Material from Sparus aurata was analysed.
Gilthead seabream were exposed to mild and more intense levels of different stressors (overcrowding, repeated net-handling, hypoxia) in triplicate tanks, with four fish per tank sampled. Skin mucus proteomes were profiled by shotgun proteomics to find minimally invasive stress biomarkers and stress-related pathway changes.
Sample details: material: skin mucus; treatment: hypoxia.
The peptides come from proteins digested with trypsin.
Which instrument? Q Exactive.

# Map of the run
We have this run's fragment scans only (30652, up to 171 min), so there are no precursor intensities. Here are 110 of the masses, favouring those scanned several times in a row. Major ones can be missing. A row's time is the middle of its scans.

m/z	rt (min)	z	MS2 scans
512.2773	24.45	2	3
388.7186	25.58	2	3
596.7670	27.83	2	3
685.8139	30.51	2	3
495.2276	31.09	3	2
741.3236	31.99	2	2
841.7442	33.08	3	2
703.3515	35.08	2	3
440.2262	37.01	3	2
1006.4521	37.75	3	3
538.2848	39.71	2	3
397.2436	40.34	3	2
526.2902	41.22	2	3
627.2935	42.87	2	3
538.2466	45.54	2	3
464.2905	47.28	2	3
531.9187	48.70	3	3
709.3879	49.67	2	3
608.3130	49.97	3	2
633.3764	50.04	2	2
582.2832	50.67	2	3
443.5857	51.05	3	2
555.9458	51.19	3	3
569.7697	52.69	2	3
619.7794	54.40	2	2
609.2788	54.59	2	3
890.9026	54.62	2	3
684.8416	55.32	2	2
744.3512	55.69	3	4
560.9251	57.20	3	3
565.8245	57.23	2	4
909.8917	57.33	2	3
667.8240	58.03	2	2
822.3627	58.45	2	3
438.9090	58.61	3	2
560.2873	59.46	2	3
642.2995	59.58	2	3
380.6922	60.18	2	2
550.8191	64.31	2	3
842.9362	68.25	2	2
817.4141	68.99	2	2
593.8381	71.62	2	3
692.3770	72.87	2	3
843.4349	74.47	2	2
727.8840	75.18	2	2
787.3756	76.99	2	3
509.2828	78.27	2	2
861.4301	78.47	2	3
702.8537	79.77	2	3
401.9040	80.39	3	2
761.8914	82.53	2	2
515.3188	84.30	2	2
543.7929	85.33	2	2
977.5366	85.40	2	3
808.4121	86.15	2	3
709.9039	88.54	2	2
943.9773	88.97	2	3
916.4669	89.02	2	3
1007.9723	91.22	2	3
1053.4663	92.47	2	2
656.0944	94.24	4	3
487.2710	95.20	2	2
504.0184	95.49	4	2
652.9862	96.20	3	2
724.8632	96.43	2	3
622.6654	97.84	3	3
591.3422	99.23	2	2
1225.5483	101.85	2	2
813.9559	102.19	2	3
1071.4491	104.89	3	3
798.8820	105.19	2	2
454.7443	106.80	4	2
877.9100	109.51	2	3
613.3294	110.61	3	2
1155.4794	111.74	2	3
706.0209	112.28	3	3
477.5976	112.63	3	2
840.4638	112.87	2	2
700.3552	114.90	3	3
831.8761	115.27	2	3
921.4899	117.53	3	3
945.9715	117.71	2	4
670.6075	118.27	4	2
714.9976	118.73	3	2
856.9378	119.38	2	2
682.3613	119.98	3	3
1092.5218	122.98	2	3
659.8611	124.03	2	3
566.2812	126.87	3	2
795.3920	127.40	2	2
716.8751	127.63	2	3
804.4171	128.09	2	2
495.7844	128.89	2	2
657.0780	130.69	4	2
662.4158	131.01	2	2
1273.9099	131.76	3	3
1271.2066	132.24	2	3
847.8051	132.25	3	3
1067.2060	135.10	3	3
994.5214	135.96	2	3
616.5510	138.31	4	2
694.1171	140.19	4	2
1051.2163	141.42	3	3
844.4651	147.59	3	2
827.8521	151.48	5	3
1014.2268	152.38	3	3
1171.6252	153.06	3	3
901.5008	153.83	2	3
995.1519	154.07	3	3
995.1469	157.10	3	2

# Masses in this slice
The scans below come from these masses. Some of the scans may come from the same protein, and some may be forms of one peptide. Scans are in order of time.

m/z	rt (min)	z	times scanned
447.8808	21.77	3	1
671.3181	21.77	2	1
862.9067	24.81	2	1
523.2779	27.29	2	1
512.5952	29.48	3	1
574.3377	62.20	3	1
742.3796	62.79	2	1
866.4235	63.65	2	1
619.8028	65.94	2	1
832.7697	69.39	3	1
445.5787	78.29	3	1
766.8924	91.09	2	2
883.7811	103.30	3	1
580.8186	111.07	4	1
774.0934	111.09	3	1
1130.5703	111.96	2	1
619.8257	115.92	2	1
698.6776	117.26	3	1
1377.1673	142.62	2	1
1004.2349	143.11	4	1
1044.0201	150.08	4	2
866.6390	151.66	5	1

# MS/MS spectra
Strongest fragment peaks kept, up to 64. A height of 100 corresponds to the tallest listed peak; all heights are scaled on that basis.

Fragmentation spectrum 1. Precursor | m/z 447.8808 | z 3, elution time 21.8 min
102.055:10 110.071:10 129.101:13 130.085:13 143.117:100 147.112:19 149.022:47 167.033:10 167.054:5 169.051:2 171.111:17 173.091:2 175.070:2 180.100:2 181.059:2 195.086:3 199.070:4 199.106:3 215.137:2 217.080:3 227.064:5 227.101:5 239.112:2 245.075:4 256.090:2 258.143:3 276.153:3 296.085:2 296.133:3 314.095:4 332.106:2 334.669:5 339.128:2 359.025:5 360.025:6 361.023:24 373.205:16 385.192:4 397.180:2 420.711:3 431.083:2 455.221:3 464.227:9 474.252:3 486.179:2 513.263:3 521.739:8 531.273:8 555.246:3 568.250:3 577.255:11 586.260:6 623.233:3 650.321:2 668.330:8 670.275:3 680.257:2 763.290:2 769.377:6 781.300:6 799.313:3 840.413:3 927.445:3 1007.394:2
Top candidate: GLEDSATHGTPEK [near certain, 99%]
From: Death associated protein 1b (DAPL1, A0A671YTY3)
Fragment matches: imm. E = 102.055 | imm. H = 110.071 | y1-H2O = 129.101 | y1-NH3 = 130.085 | a2 = 143.117 | y1 = 147.112 | b2 = 171.111 | int AT = 173.091 | int HG = 195.086 | int TP = 199.106 | int ED-CO = 217.080 | int ED-H2O = 227.064 | int PE = 227.101 | int TH = 239.112 | int ED = 245.075 | y2-H2O = 258.143 | y2 = 276.153 | int THG = 296.133 | int EDS-H2O = 314.095 | int EDS = 332.106 | y6 2+ = 334.669 | y3 = 373.205 | y7 2+ = 385.192 | int SATH = 397.180 | y8 2+ = 420.711 | y9-H2O 2+ = 455.221 | y9 2+ = 464.227 | y4 = 474.252 | y5-H2O = 513.263 | y10 2+ = 521.739 | y5 = 531.273 | y11-H2O 2+ = 577.255 | y11 2+ = 586.260 | y6-H2O = 650.321 | y6 = 668.330 | y7 = 769.377 | y8 = 840.413 | y9 = 927.445

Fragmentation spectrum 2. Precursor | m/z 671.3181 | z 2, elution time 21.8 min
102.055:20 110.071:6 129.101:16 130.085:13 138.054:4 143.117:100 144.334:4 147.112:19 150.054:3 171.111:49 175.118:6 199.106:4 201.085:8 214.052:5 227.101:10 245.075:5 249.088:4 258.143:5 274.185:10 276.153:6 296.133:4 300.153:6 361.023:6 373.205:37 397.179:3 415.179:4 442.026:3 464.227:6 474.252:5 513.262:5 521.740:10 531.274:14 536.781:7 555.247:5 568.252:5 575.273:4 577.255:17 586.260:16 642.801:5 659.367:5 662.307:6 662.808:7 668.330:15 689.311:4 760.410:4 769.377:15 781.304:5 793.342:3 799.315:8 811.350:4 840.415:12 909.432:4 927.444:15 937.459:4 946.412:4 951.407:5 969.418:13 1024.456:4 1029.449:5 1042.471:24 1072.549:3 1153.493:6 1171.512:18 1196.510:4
Same neutral mass as scan 1, at another charge and at about the same time. The peaks in common include scan 1's y5, y6, y7, y8, y9, y9 2+, y10 2+ and y11 2+.
Top candidate: GLEDSATHGTPEK [near certain, 99%]
From: Death associated protein 1b (DAPL1, A0A671YTY3)
Fragment matches: imm. E = 102.055 | imm. H = 110.071 | y1-H2O = 129.101 | y1-NH3 = 130.085 | a2 = 143.117 | y1 = 147.112 | b2 = 171.111 | int TP = 199.106 | int PE = 227.101 | int ED = 245.075 | y2-H2O = 258.143 | y2 = 276.153 | int THG = 296.133 | b3 = 300.153 | y3 = 373.205 | int SATH = 397.179 | b4 = 415.179 | y9 2+ = 464.227 | y4 = 474.252 | y5-H2O = 513.262 | y10 2+ = 521.740 | y5 = 531.274 | y11-H2O 2+ = 577.255 | y11 2+ = 586.260 | y12 2+ = 642.801 | parent-H2O 2+ = 662.307 | parent-H2O 2+ M+1 = 662.808 | y6 = 668.330 | y7 = 769.377 | b8-H2O = 793.342 | b8 = 811.350 | y8 = 840.415 | y9-H2O = 909.432 | y9 = 927.444 | b10-H2O = 951.407 | b10 = 969.418 | y10-H2O = 1024.456 | y10 = 1042.471 | y11-H2O = 1153.493 | y11 = 1171.512

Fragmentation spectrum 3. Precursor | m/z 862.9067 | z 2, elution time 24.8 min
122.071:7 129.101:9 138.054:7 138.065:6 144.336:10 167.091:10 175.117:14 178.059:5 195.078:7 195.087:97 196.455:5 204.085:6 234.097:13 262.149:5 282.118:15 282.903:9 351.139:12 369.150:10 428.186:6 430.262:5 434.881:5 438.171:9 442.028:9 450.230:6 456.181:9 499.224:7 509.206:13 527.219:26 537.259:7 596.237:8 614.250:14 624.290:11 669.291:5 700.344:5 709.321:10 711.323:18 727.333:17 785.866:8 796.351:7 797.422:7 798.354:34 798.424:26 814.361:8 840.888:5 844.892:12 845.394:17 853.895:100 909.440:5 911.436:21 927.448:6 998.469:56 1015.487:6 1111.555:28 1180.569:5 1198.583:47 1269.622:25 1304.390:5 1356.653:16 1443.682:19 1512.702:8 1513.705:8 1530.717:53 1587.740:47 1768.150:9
Top candidate: no confident match

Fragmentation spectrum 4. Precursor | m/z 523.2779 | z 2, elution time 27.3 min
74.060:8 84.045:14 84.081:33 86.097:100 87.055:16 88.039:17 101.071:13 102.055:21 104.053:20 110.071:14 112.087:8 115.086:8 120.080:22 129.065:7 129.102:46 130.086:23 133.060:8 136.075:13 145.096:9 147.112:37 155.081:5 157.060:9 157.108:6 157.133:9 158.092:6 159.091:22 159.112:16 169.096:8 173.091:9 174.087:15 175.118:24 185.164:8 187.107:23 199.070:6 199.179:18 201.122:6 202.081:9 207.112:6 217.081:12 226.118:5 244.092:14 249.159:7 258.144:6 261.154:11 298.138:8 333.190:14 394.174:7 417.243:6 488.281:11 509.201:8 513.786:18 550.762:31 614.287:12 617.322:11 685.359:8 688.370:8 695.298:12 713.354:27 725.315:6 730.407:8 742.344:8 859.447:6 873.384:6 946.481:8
Top candidate: VSELEAGVNK [near certain, 99%]
From: Translocated promoter region, nuclear basket protein (TPR, A0A671VJL2)
Fragment matches: imm. E-H2O = 84.045 | imm. K-NH3 = 84.081 | imm. L/I = 86.097 | imm. N = 87.055 | imm. E = 102.055 | y1-H2O = 129.102 | y1-NH3 = 130.086 | y1 = 147.112 | a2 = 159.112 | b2-H2O = 169.096 | b2 = 187.107 | y2 = 261.154 | b3-H2O = 298.138 | y4 = 417.243 | y5 = 488.281 | y6 = 617.322 | y7 = 730.407 | y8 = 859.447 | y9 = 946.481

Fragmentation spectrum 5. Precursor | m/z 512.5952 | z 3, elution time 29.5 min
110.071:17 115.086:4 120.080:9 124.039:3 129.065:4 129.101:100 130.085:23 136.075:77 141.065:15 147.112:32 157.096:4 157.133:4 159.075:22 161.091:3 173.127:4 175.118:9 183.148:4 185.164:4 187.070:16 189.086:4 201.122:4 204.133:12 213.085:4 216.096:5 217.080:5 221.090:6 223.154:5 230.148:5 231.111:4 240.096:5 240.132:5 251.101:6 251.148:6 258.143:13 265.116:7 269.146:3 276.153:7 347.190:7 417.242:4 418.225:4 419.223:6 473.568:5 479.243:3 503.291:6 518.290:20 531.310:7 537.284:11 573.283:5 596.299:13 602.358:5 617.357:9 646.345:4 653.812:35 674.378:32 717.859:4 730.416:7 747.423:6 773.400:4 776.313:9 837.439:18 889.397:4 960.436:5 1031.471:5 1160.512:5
Top candidate: TKDERYPDLAAEK [near certain, 99%]
From: Coiled-coil domain-containing protein 25 (CCDC25, A0A671VV61)
Fragment matches: y1-H2O = 129.101 | y1-NH3 = 130.085 | imm. Y = 136.075 | y1 = 147.112 | b2 = 230.148 | y2-H2O = 258.143 | y2 = 276.153 | y3 = 347.190 | y4 = 418.225 | y5 = 531.310 | y10 2+ = 596.299 | y11 2+ = 653.812 | y12 2+ = 717.859
Another precursor seems to contribute: GEYGVTNVGK, 2+, precursor 512.26. Ions: b2 = 187.070 | y2 = 204.133 | y4 = 417.242 | y5 = 518.290 | y6 = 617.357 | y7 = 674.378 | y8 = 837.439

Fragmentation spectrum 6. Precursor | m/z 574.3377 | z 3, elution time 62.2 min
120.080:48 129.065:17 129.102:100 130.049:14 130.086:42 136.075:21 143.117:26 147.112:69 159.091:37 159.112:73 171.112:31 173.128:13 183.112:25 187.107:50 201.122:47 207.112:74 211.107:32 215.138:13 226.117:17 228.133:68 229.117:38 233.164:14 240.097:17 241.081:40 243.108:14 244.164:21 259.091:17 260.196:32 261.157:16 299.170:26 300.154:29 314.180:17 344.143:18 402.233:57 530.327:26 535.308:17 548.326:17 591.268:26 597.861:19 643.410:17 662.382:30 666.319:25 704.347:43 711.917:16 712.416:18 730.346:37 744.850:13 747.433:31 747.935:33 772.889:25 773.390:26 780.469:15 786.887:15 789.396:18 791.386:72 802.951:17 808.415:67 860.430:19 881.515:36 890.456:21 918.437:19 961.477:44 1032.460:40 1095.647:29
Top candidate: VQAVEVTITHLKPGTK [near certain, 99%]
From: Calcium regulated heat stable protein 1 (carhsp1, A0A671XST8)
Fragment matches: y1-H2O = 129.102 | y1-NH3 = 130.086 | y1 = 147.112 | b2-NH3 = 211.107 | b2 = 228.133 | b3 = 299.170 | int AVE = 300.154 | y4 = 402.233 | y5 = 530.327 | y10 2+ = 548.326 | y11 2+ = 597.861 | y6 = 643.410 | y12 2+ = 662.382 | y13 2+ = 711.917 | y13 2+ M+1 = 712.416 | y14 2+ = 747.433 | y14 2+ M+1 = 747.935 | y7 = 780.469 | y15-NH3 2+ = 802.951 | y8 = 881.515 | y10 = 1095.647

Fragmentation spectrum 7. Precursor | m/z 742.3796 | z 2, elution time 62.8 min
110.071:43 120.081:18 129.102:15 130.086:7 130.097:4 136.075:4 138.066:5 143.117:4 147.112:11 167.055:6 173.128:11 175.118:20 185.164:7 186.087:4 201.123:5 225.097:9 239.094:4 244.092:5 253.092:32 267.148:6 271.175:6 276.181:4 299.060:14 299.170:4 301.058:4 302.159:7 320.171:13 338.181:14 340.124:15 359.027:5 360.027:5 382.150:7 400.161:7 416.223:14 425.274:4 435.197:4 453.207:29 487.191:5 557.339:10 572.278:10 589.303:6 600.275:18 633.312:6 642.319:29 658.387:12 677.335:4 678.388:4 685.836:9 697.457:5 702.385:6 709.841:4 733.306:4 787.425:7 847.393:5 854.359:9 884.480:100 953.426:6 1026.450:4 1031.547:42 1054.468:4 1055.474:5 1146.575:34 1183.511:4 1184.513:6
Top candidate: LSHDFPETPVSVR [near certain, 99%]
From: Death associated protein 1b (DAPL1, A0A671YTY3)
Fragment matches: imm. H = 110.071 | imm. F = 120.081 | a2 = 173.128 | y1 = 175.118 | b2 = 201.123 | int SH = 225.097 | int HD = 253.092 | b3-H2O = 320.171 | b3 = 338.181 | int SHD = 340.124 | int HDF = 400.161 | b4-H2O = 435.197 | b4 = 453.207 | int SHDF = 487.191 | y5 = 557.339 | a5 = 572.278 | b5 = 600.275 | y11-H2O 2+ = 633.312 | y11 2+ = 642.319 | y6 = 658.387 | y12 2+ = 685.836 | y7 = 787.425 | y8 = 884.480 | y9 = 1031.547 | y10 = 1146.575

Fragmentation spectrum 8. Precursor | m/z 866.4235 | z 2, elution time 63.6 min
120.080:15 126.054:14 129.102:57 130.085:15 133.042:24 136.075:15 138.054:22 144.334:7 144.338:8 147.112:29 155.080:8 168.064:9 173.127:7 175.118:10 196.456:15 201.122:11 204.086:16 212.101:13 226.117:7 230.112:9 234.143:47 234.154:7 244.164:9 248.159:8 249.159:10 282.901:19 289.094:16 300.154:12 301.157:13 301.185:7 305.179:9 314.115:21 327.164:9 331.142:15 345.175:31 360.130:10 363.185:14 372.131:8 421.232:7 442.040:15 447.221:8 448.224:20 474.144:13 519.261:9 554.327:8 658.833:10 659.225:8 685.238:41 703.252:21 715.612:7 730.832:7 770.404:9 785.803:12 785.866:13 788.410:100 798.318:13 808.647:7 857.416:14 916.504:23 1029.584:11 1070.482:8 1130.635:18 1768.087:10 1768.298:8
Top candidate: C[Pyro-carbamidomethyl]VAC[Carbamidomethyl]QTLKPGATVESK [likely, 70%]
From: Nuclear pore complex protein Nup153 (ptdss1b, A0A671U210), if the peptide is right
Fragment matches: y1-H2O = 129.102 | y1-NH3 = 130.085 | imm. C(cam) = 133.042 | y1 = 147.112 | int PG = 155.080 | int TV-CO = 173.127 | int TV = 201.122 | int QT-H2O = 212.101 | int PGA = 226.117 | int QT = 230.112 | y2 = 234.143 | int C[Carbamidomethyl]Q = 289.094 | b3 = 314.115 | int PGAT = 327.164 | int VAC[Carbamidomethyl] = 331.142 | y3-H2O = 345.175 | int AC[Carbamidomethyl]Q = 360.130 | y3 = 363.185 | b4 = 474.144 | b6-H2O = 685.238 | b6 = 703.252 | y8-H2O = 770.404 | y8 = 788.410 | b7-H2O = 798.318 | parent-H2O 2+ = 857.416 | y9 = 916.504 | y10 = 1029.584 | y11 = 1130.635

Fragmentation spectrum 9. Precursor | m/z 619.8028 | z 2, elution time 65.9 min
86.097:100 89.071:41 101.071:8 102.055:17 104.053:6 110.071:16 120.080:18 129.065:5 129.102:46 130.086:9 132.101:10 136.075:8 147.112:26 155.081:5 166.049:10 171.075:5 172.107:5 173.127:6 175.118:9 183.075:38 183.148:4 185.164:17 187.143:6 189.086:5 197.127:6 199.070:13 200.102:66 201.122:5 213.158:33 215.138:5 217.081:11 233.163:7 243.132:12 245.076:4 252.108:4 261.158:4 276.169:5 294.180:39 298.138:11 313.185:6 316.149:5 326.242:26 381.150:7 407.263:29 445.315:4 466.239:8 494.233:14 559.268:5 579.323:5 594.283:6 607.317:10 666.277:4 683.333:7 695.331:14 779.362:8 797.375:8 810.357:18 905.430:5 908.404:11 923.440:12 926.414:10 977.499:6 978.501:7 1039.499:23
Top candidate: AQLENHIGDEL [very likely, 90%]
From: Hypoxia up-regulated protein 1 (HYOU1, A0A671VD86)
Fragment matches: imm. L/I = 86.097 | imm. Q = 101.071 | imm. E = 102.055 | imm. H = 110.071 | y1 = 132.101 | a2 = 172.107 | b2-NH3 = 183.075 | b2 = 200.102 | y2-H2O = 243.132 | b3 = 313.185 | int ENH = 381.150 | int LENH = 494.233 | y6 = 683.333 | y7-H2O = 779.362 | y7 = 797.375 | y8-H2O = 908.404 | y8 = 926.414 | y9 = 1039.499

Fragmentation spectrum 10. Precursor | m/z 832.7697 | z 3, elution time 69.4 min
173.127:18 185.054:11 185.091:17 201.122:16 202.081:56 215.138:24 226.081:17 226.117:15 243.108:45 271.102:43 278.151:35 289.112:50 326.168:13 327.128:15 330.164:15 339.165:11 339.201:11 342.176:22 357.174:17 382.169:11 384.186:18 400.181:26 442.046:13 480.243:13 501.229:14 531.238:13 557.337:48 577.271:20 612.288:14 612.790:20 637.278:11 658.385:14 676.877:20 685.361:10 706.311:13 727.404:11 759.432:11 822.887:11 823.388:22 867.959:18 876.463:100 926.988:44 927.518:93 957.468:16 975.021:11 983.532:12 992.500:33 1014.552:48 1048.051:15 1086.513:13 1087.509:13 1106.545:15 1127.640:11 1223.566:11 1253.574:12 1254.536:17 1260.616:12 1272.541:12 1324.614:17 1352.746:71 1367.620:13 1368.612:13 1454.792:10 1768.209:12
Top candidate: SNSLELTPSNTPQLSPATTPANKK [near certain, 99%]
From: GTPase-activating protein and VPS9 domain-containing protein 1 (GAPVD1, A0A671UMW0)
Fragment matches: int SL-CO = 173.127 | b2-NH3 = 185.054 | int PS = 185.091 | int SL = 201.122 | b2 = 202.081 | int LT = 215.138 | int PQ = 226.117 | b3-H2O = 271.102 | b3 = 289.112 | int SLE = 330.164 | int PQL = 339.201 | int SPAT = 357.174 | b4-H2O = 384.186 | int TPSN = 400.181 | b5 = 531.238 | y5 = 557.337 | y6 = 658.385 | y13 2+ = 676.877 | y14 2+ = 727.404 | y7 = 759.432 | y17 2+ = 876.463 | y18 2+ = 926.988 | y9 = 927.518 | y19-NH3 2+ = 975.021 | y19 2+ = 983.532 | y10 = 1014.552 | y20 2+ = 1048.051 | y11 = 1127.640 | y13 = 1352.746

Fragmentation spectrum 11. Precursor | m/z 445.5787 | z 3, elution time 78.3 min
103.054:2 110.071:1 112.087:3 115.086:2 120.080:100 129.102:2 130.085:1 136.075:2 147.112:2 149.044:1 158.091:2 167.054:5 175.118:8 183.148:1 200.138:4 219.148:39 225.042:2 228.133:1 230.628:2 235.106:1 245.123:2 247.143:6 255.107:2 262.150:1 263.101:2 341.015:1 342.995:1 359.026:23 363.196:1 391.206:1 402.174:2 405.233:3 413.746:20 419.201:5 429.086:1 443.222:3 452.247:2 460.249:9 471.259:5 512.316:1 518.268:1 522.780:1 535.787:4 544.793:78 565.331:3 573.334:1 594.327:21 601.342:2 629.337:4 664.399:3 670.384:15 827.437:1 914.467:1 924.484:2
Top candidate: FVFDRPLPTSR [near certain, 99%]
From: Proteasome subunit alpha type (PSMA1, A0A671YN64)
Fragment matches: imm. R-NH3 = 112.087 | imm. F = 120.080 | y1-NH3 = 158.091 | y1 = 175.118 | a2 = 219.148 | y4 2+ = 230.628 | int FD-CO = 235.106 | y2-NH3 = 245.123 | b2 = 247.143 | y2 = 262.150 | int FD = 263.101 | y3 = 363.196 | y7-NH3 2+ = 405.233 | y7 2+ = 413.746 | int FDR = 419.201 | y4-NH3 = 443.222 | y4 = 460.249 | y8 2+ = 471.259 | int VFDR = 518.268 | y9-H2O 2+ = 535.787 | y9 2+ = 544.793 | y5 = 573.334 | y10 2+ = 594.327 | y6 = 670.384 | y8-NH3 = 924.484

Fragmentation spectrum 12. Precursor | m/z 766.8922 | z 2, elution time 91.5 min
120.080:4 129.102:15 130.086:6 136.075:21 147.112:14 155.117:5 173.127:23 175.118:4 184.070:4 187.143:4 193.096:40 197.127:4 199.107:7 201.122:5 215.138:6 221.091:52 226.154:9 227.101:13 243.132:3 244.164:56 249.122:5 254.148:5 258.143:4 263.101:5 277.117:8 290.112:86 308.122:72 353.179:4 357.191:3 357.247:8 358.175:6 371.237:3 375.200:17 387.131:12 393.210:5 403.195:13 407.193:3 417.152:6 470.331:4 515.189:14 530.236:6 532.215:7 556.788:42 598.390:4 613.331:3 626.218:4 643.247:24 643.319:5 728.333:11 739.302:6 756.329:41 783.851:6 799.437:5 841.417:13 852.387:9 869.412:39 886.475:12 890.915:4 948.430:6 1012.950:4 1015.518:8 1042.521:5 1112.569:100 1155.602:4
Top candidate: GYSIPEC[Carbamidomethyl]QQLLPK [near certain, 99%]
From: Citrate synthase (CS, A0A0B4KJH3)
Fragment matches: y1-H2O = 129.102 | y1-NH3 = 130.086 | imm. Y = 136.075 | y1 = 147.112 | int SI-CO = 173.127 | a2 = 193.096 | int PE-CO = 199.107 | int SI = 201.122 | b2 = 221.091 | y2-H2O = 226.154 | int PE = 227.101 | y2 = 244.164 | b3-H2O = 290.112 | b3 = 308.122 | y3 = 357.247 | int PEC[Carbamidomethyl] = 387.131 | b4-H2O = 403.195 | int C[Carbamidomethyl]QQ = 417.152 | y4 = 470.331 | int PEC[Carbamidomethyl]Q = 515.189 | int C[Carbamidomethyl]QQL = 530.236 | y9 2+ = 556.788 | y5 = 598.390 | y10 2+ = 613.331 | int PEC[Carbamidomethyl]QQ = 643.247 | int PEC[Carbamidomethyl]QQL = 756.329 | y7 = 886.475 | y8 = 1015.518 | y9 = 1112.569

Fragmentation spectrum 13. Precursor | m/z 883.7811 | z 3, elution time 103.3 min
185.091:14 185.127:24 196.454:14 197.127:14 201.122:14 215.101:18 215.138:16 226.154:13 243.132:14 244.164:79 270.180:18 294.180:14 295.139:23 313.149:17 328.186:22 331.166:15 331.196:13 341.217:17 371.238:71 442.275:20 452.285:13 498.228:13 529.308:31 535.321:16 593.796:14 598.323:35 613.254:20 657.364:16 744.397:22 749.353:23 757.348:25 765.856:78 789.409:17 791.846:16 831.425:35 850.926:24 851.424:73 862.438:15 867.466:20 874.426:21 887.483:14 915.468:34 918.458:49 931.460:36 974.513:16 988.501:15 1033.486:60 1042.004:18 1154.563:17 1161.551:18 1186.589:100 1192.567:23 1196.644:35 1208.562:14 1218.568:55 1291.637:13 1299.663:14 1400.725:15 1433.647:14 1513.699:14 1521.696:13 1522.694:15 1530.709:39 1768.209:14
Top candidate: ALLTQSTGFSLPSQGQDSSSQSAPVR [very likely, 90%]
From: Translocated promoter region, nuclear basket protein (TPR, A0A671VJL2)
Fragment matches: b2 = 185.127 | int PSQ-H2O = 295.139 | int PSQ = 313.149 | y3 = 371.238 | y4 = 442.275 | int PSQGQ = 498.228 | y5 = 529.308 | int PSQGQD = 613.254 | y6 = 657.364 | y7 = 744.397 | y15-NH3 2+ = 757.348 | y15 2+ = 765.856 | y8 = 831.425 | y9 = 918.458 | b10-H2O = 988.501 | y10 = 1033.486 | y11 = 1161.551 | y12 = 1218.568 | y14 = 1433.647 | y15 = 1530.709

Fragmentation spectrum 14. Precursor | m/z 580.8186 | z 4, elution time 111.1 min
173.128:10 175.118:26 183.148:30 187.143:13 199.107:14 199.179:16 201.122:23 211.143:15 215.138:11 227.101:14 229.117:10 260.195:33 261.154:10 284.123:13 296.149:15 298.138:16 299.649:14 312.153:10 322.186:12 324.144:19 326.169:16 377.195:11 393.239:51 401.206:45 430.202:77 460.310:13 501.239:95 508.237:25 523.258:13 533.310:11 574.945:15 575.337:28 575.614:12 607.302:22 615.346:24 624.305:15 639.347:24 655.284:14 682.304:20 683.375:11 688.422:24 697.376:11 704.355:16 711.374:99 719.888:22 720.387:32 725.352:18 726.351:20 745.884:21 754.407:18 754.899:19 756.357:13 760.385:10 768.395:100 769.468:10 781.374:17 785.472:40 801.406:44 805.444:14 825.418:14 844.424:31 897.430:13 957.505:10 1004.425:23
Top candidate: RSADAPLVVRPDSGNPLDTVLK [near certain, 99%]
From: Nicotinamide phosphoribosyltransferase (NAMPT, A0A671Z1X5)
Fragment matches: int TV-CO = 173.128 | int PL-CO = 183.148 | int TV = 201.122 | int PL = 211.143 | int LD = 229.117 | y2 = 260.195 | int DAP = 284.123 | b6 2+ = 299.649 | int PLD = 326.169 | y7 2+ = 393.239 | b4 = 430.202 | y4 = 460.310 | b5 = 501.239 | b10 2+ = 533.310 | y5 = 575.337 | b12 2+ = 639.347 | a7 = 683.375 | y6 = 688.422 | y13-H2O 2+ = 697.376 | b7 = 711.374 | b15 2+ = 768.395 | y7 = 785.472 | y15 2+ = 805.444

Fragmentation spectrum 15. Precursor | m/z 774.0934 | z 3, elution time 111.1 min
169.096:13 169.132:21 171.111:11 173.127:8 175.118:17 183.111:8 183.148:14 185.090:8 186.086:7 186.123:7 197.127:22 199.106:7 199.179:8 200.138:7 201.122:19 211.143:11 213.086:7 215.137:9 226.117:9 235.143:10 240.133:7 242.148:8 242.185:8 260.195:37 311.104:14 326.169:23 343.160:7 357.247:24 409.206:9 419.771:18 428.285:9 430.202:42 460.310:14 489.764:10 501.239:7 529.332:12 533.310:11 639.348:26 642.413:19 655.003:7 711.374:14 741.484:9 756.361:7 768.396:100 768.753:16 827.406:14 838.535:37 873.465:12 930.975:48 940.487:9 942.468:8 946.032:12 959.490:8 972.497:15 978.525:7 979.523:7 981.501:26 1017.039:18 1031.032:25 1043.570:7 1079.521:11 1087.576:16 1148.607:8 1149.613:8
Same neutral mass as scan 14, in a different charge state and at about the same time. Shared peaks include that scan's b4, b5, b7, b10 2+, b12 2+, b15 2+, y2 and y4.
Top candidate: RSADAPLVVRPDSGNPLDTVLK [near certain, 99%]
From: Nicotinamide phosphoribosyltransferase (NAMPT, A0A671Z1X5)
Fragment matches: int AP = 169.096 | int TV-CO = 173.127 | int TV-H2O = 183.111 | int PL-CO = 183.148 | int PD-CO = 185.090 | int TV = 201.122 | int PL = 211.143 | int PD = 213.086 | y2-H2O = 242.185 | y2 = 260.195 | int PLD = 326.169 | b4 = 430.202 | y4 = 460.310 | b5 = 501.239 | b10 2+ = 533.310 | b12 2+ = 639.348 | b7 = 711.374 | b15 2+ = 768.396 | b17 2+ = 873.465 | b18 2+ = 930.975 | y18 2+ = 946.032 | b19-H2O 2+ = 972.497 | b19 2+ = 981.501 | b20 2+ = 1031.032 | y10 = 1043.570 | b21 2+ = 1087.576

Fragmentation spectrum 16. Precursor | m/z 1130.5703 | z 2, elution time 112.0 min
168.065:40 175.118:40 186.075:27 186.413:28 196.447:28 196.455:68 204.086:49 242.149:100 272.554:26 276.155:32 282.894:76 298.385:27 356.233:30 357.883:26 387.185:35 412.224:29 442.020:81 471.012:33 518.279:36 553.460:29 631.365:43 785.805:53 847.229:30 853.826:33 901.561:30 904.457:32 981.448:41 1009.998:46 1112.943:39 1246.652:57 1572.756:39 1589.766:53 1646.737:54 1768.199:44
Top candidate: LQIGC[Carbamidomethyl]VVEDDKVGTDILEEK [very likely, 90%]
From: Elongation factor 1-beta (EEF1B2, A0A671YXD7)
Fragment matches: b2 = 242.149 | y2 = 276.155 | y3-H2O = 387.185 | y4 = 518.279 | y5 = 631.365 | y8 = 904.457 | y18 2+ = 1009.998 | y11 = 1246.652 | y14-NH3 = 1572.756 | y14 = 1589.766

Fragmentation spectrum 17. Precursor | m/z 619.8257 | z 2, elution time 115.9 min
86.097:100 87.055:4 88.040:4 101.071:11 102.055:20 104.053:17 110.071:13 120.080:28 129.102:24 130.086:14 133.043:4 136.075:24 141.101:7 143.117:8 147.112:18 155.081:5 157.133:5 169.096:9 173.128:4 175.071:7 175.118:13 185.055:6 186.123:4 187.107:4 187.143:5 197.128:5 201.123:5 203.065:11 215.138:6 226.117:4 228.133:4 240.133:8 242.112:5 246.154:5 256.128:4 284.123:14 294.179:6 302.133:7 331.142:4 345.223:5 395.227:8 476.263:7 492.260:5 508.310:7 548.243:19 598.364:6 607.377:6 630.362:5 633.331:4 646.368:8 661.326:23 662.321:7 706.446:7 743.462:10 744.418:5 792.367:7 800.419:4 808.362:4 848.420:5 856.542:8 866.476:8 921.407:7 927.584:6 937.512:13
Top candidate: DSVAC[Carbamidomethyl]VVLTFK [near certain, 99%]
From: Glucose-6-phosphate 1-dehydrogenase (G6PD, A0A671W2T6)
Fragment matches: imm. L/I = 86.097 | a1 = 88.040 | imm. F = 120.080 | y1-H2O = 129.102 | y1-NH3 = 130.086 | imm. C(cam) = 133.043 | y1 = 147.112 | int SV-H2O = 169.096 | a2 = 175.071 | b2-H2O = 185.055 | int SV = 187.107 | int LT-CO = 187.143 | int LT-H2O = 197.128 | b2 = 203.065 | int LT = 215.138 | b3-H2O = 284.123 | y2 = 294.179 | b3 = 302.133 | int VAC[Carbamidomethyl] = 331.142 | y3 = 395.227 | y4 = 508.310 | y5 = 607.377 | y6 = 706.446 | y7 = 866.476 | y8 = 937.512

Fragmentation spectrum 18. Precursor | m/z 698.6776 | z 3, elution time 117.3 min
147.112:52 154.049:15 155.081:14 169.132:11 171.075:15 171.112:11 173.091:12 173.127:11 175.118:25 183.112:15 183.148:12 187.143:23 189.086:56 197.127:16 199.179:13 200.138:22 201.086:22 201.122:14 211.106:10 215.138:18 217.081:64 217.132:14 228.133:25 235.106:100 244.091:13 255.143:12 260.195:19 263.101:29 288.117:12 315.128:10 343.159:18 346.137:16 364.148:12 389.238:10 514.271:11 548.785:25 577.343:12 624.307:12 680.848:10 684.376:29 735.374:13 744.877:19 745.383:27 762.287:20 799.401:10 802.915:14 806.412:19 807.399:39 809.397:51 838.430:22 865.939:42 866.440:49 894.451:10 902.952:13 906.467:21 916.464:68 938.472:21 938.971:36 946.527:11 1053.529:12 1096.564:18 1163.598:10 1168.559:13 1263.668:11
Top candidate: DFTLEQLREYDGLQNPR [near certain, 99%]
From: Progesterone receptor membrane component 2 (PGRMC2, A0A671XLD8)
Fragment matches: y1 = 175.118 | a2 = 235.106 | y2-NH3 = 255.143 | b2 = 263.101 | b3-H2O = 346.137 | b3 = 364.148 | y4 = 514.271 | y10 2+ = 624.307 | y11 2+ = 680.848 | y6 = 684.376 | y12 2+ = 744.877 | y12 2+ M+1 = 745.383 | y7 = 799.401 | y13 2+ = 809.397 | y14 2+ = 865.939 | y14 2+ M+1 = 866.440 | y15 2+ = 916.464

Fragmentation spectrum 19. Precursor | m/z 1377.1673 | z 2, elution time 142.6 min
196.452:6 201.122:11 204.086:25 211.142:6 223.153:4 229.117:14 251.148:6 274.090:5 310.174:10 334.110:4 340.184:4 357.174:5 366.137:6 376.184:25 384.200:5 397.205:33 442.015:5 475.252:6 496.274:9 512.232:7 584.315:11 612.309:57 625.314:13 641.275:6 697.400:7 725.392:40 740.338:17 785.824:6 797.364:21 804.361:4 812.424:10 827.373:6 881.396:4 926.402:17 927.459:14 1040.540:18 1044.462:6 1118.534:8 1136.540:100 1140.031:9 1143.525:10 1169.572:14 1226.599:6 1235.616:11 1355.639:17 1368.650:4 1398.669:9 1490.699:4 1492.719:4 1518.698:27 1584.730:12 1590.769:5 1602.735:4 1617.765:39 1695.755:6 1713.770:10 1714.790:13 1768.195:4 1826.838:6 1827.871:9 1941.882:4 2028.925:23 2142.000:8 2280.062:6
Top candidate: DIFVHISDIEGEYVPIEGDEVSYK [near certain, 99%]
From: Calcium regulated heat stable protein 1 (carhsp1, A0A671XST8)
Fragment matches: a2 = 201.122 | int PI = 211.142 | int HI-CO = 223.153 | b2 = 229.117 | int HI = 251.148 | y2 = 310.174 | int PIE = 340.184 | b3 = 376.184 | int FVH = 384.200 | y3 = 397.205 | b4 = 475.252 | y4 = 496.274 | int PIEGD = 512.232 | a5 = 584.315 | b5 = 612.309 | y5 = 625.314 | int PIEGDE = 641.275 | a6 = 697.400 | b6 = 725.392 | y6 = 740.338 | y7 = 797.364 | b7 = 812.424 | y8 = 926.402 | b8 = 927.459 | b9 = 1040.540 | y10-H2O = 1118.534 | y10 = 1136.540 | y20 2+ = 1140.031 | b10 = 1169.572 | b11 = 1226.599 | y11 = 1235.616 | b12 = 1355.639 | parent-NH3 2+ = 1368.650 | y12 = 1398.669 | a13 = 1490.699 | b13 = 1518.698 | y14 = 1584.730 | b14 = 1617.765 | y15-H2O = 1695.755 | y15 = 1713.770 | y17 = 1941.882 | y18 = 2028.925 | y19 = 2142.000

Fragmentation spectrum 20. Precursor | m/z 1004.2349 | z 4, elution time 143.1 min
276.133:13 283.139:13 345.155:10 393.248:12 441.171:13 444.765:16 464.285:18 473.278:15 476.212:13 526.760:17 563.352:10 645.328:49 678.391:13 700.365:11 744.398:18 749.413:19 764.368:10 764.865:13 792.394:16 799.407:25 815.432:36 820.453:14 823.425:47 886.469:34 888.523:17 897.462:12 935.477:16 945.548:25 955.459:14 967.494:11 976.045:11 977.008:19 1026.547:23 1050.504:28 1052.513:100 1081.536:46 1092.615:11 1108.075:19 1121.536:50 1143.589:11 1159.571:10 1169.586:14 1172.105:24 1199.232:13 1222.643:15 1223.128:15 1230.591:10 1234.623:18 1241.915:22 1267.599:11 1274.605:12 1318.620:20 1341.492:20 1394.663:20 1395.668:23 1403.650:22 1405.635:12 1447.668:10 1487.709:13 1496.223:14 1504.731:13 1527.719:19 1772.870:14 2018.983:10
Top candidate: LC[Carbamidomethyl]QQQDLHSDTDETGAYVIDRDPTYFGPILNYLR [very likely, 90%]
From: Potassium channel tetramerization domain containing 17 (kctd17, A0A671UIP0)
Fragment matches: int HSDT = 441.171 | y7 2+ = 444.765 | y8 2+ = 473.278 | y5 = 678.391 | y21 3+ = 815.432 | y7 = 888.523 | y8 = 945.548 | y16 2+ = 977.008 | y17 2+ = 1026.547 | y9 = 1092.615 | y18 2+ = 1108.075 | y19 2+ = 1143.589 | y20 2+ = 1172.105 | y21 2+ = 1222.643 | y26-NH3 2+ = 1487.709 | y26 2+ = 1496.223

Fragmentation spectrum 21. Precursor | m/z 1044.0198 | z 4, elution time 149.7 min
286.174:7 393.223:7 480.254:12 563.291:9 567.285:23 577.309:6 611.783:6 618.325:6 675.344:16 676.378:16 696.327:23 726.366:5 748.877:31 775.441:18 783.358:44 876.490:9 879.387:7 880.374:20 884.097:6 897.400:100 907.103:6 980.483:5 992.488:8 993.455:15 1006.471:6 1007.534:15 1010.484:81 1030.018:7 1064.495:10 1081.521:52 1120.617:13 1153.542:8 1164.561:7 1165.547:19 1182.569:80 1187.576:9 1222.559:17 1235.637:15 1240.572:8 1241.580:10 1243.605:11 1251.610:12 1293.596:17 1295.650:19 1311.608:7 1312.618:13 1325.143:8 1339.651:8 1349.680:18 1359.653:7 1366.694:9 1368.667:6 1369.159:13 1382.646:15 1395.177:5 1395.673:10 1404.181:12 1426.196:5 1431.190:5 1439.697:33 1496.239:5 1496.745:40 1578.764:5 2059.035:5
Top candidate: AALPSHVVTMLDNFPTNLHPMSQFSAAITALNSESSFAR [near certain, 99%]
From: Citrate synthase (CS, A0A0B4KJH3)
Fragment matches: int AIT = 286.174 | y3 = 393.223 | y4 = 480.254 | int PTNLH = 563.291 | y5 = 567.285 | b6 = 577.309 | b12 2+ = 618.325 | b13 2+ = 675.344 | b7 = 676.378 | y6 = 696.327 | b14 2+ = 748.877 | b8 = 775.441 | y7 = 783.358 | b9 = 876.490 | y8-H2O = 879.387 | y8-NH3 = 880.374 | y8 = 897.400 | y9-NH3 = 993.455 | b10 = 1007.534 | y9 = 1010.484 | b19 2+ = 1030.018 | y10-NH3 = 1064.495 | y10 = 1081.521 | b11 = 1120.617 | y11-H2O = 1164.561 | y11-NH3 = 1165.547 | y11 = 1182.569 | b22 2+ = 1187.576 | b12 = 1235.637 | b23 2+ = 1251.610 | y12 = 1295.650 | b24 2+ = 1325.143 | b13 = 1349.680 | b25-H2O 2+ = 1359.653 | y13 = 1366.694 | b25 2+ = 1368.667 | b25 2+ M+1 = 1369.159 | b26-H2O 2+ = 1395.177 | b26-NH3 2+ = 1395.673 | b26 2+ = 1404.181 | b27-NH3 2+ = 1431.190 | b27 2+ = 1439.697 | b28 2+ = 1496.239 | b14 = 1496.745 | b19 = 2059.035

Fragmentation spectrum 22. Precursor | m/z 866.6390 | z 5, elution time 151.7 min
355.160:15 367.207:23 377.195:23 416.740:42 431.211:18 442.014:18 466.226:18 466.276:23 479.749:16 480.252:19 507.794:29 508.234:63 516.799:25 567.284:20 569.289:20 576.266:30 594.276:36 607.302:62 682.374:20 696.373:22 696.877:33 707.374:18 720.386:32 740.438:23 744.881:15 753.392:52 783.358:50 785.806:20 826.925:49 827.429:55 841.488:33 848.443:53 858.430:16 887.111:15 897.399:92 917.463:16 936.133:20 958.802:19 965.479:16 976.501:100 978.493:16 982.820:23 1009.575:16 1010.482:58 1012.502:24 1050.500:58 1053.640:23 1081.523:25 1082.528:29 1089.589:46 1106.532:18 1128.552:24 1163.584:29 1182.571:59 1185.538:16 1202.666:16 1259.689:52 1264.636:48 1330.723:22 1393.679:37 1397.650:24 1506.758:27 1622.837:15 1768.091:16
Against scan 21, this peptide measures about 156.11 Da heavier. Shared peaks include scan 21's y4, y5, y7, y8, y9, y10 and y11. Shifted by that mass, divided by the ion's charge: scan 21's b12 2+ to 696.373 (b13 2+ here), b13 2+ to 753.392 (b14 2+ here), b14 2+ to 826.925 (b15 2+ here).
Top candidate: RAALPSHVVTMLDNFPTNLHPMSQFSAAITALNSESSFAR [very likely, 90%]
From: Citrate synthase (CS, A0A0B4KJH3)
Fragment matches: b7 2+ = 367.207 | b8 2+ = 416.740 | b9 2+ = 466.276 | y4 = 480.252 | b10-H2O 2+ = 507.794 | b10 2+ = 516.799 | y5 = 567.284 | b13 2+ = 696.373 | b13 2+ M+1 = 696.877 | b14-NH3 2+ = 744.881 | b14 2+ = 753.392 | y7 = 783.358 | b15 2+ = 826.925 | b15 2+ M+1 = 827.429 | y8 = 897.399 | b17-NH3 2+ = 917.463 | y9 = 1010.482 | y10 = 1081.523 | y10 M+1 = 1082.528 | y11 = 1182.571 | b12-NH3 = 1259.689 | y15-H2O = 1506.758

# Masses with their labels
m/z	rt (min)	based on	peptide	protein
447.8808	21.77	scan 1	GLEDSATHGTPEK	DAPL1
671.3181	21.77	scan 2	GLEDSATHGTPEK	DAPL1
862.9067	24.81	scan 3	no label	-
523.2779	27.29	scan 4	VSELEAGVNK	TPR
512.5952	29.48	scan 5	TKDERYPDLAAEK	CCDC25
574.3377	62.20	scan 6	VQAVEVTITHLKPGTK	carhsp1
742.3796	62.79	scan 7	LSHDFPETPVSVR	DAPL1
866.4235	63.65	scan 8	C[Pyro-carbamidomethyl]VAC[Carbamidomethyl]QTLKPGATVESK (uncertain)	ptdss1b, if the peptide is right
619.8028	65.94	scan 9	AQLENHIGDEL	HYOU1
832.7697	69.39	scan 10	SNSLELTPSNTPQLSPATTPANKK	GAPVD1
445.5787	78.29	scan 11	FVFDRPLPTSR	PSMA1
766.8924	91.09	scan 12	GYSIPEC[Carbamidomethyl]QQLLPK	Citrate synthase (A0A0B4KJH3)
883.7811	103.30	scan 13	ALLTQSTGFSLPSQGQDSSSQSAPVR	TPR
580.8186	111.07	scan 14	RSADAPLVVRPDSGNPLDTVLK	NAMPT
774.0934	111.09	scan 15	RSADAPLVVRPDSGNPLDTVLK	NAMPT
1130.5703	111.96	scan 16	LQIGC[Carbamidomethyl]VVEDDKVGTDILEEK	EEF1B2
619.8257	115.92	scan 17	DSVAC[Carbamidomethyl]VVLTFK	G6PD
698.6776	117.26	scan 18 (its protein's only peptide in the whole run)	DFTLEQLREYDGLQNPR	PGRMC2 (rests on one peptide)
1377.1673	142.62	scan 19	DIFVHISDIEGEYVPIEGDEVSYK	carhsp1
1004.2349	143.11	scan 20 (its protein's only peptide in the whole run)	LC[Carbamidomethyl]QQQDLHSDTDETGAYVIDRDPTYFGPILNYLR	kctd17 (rests on one peptide)
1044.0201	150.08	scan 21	AALPSHVVTMLDNFPTNLHPMSQFSAAITALNSESSFAR	Citrate synthase (A0A0B4KJH3)
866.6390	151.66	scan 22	RAALPSHVVTMLDNFPTNLHPMSQFSAAITALNSESSFAR	Citrate synthase (A0A0B4KJH3)

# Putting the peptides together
- Scans 1, 2 and 7: 2 peptides of Death associated protein 1b (DAPL1, A0A671YTY3). These scans cover residues 35-47 and 79-91 of its 116 residues.
- Scans 4 and 13: 2 peptides of Translocated promoter region, nuclear basket protein (TPR, A0A671VJL2). These scans cover residues 536-545 and 576-601 of its 2072 residues.
- Scans 6 and 19: 2 peptides of Calcium regulated heat stable protein 1 (carhsp1, A0A671XST8). These scans cover residues 102-125 and 136-151 of its 162 residues.
- Scans 12, 21 and 22: 3 peptides of Citrate synthase (CS, A0A0B4KJH3). These scans cover residues 98-110 and 147-186 of its 469 residues.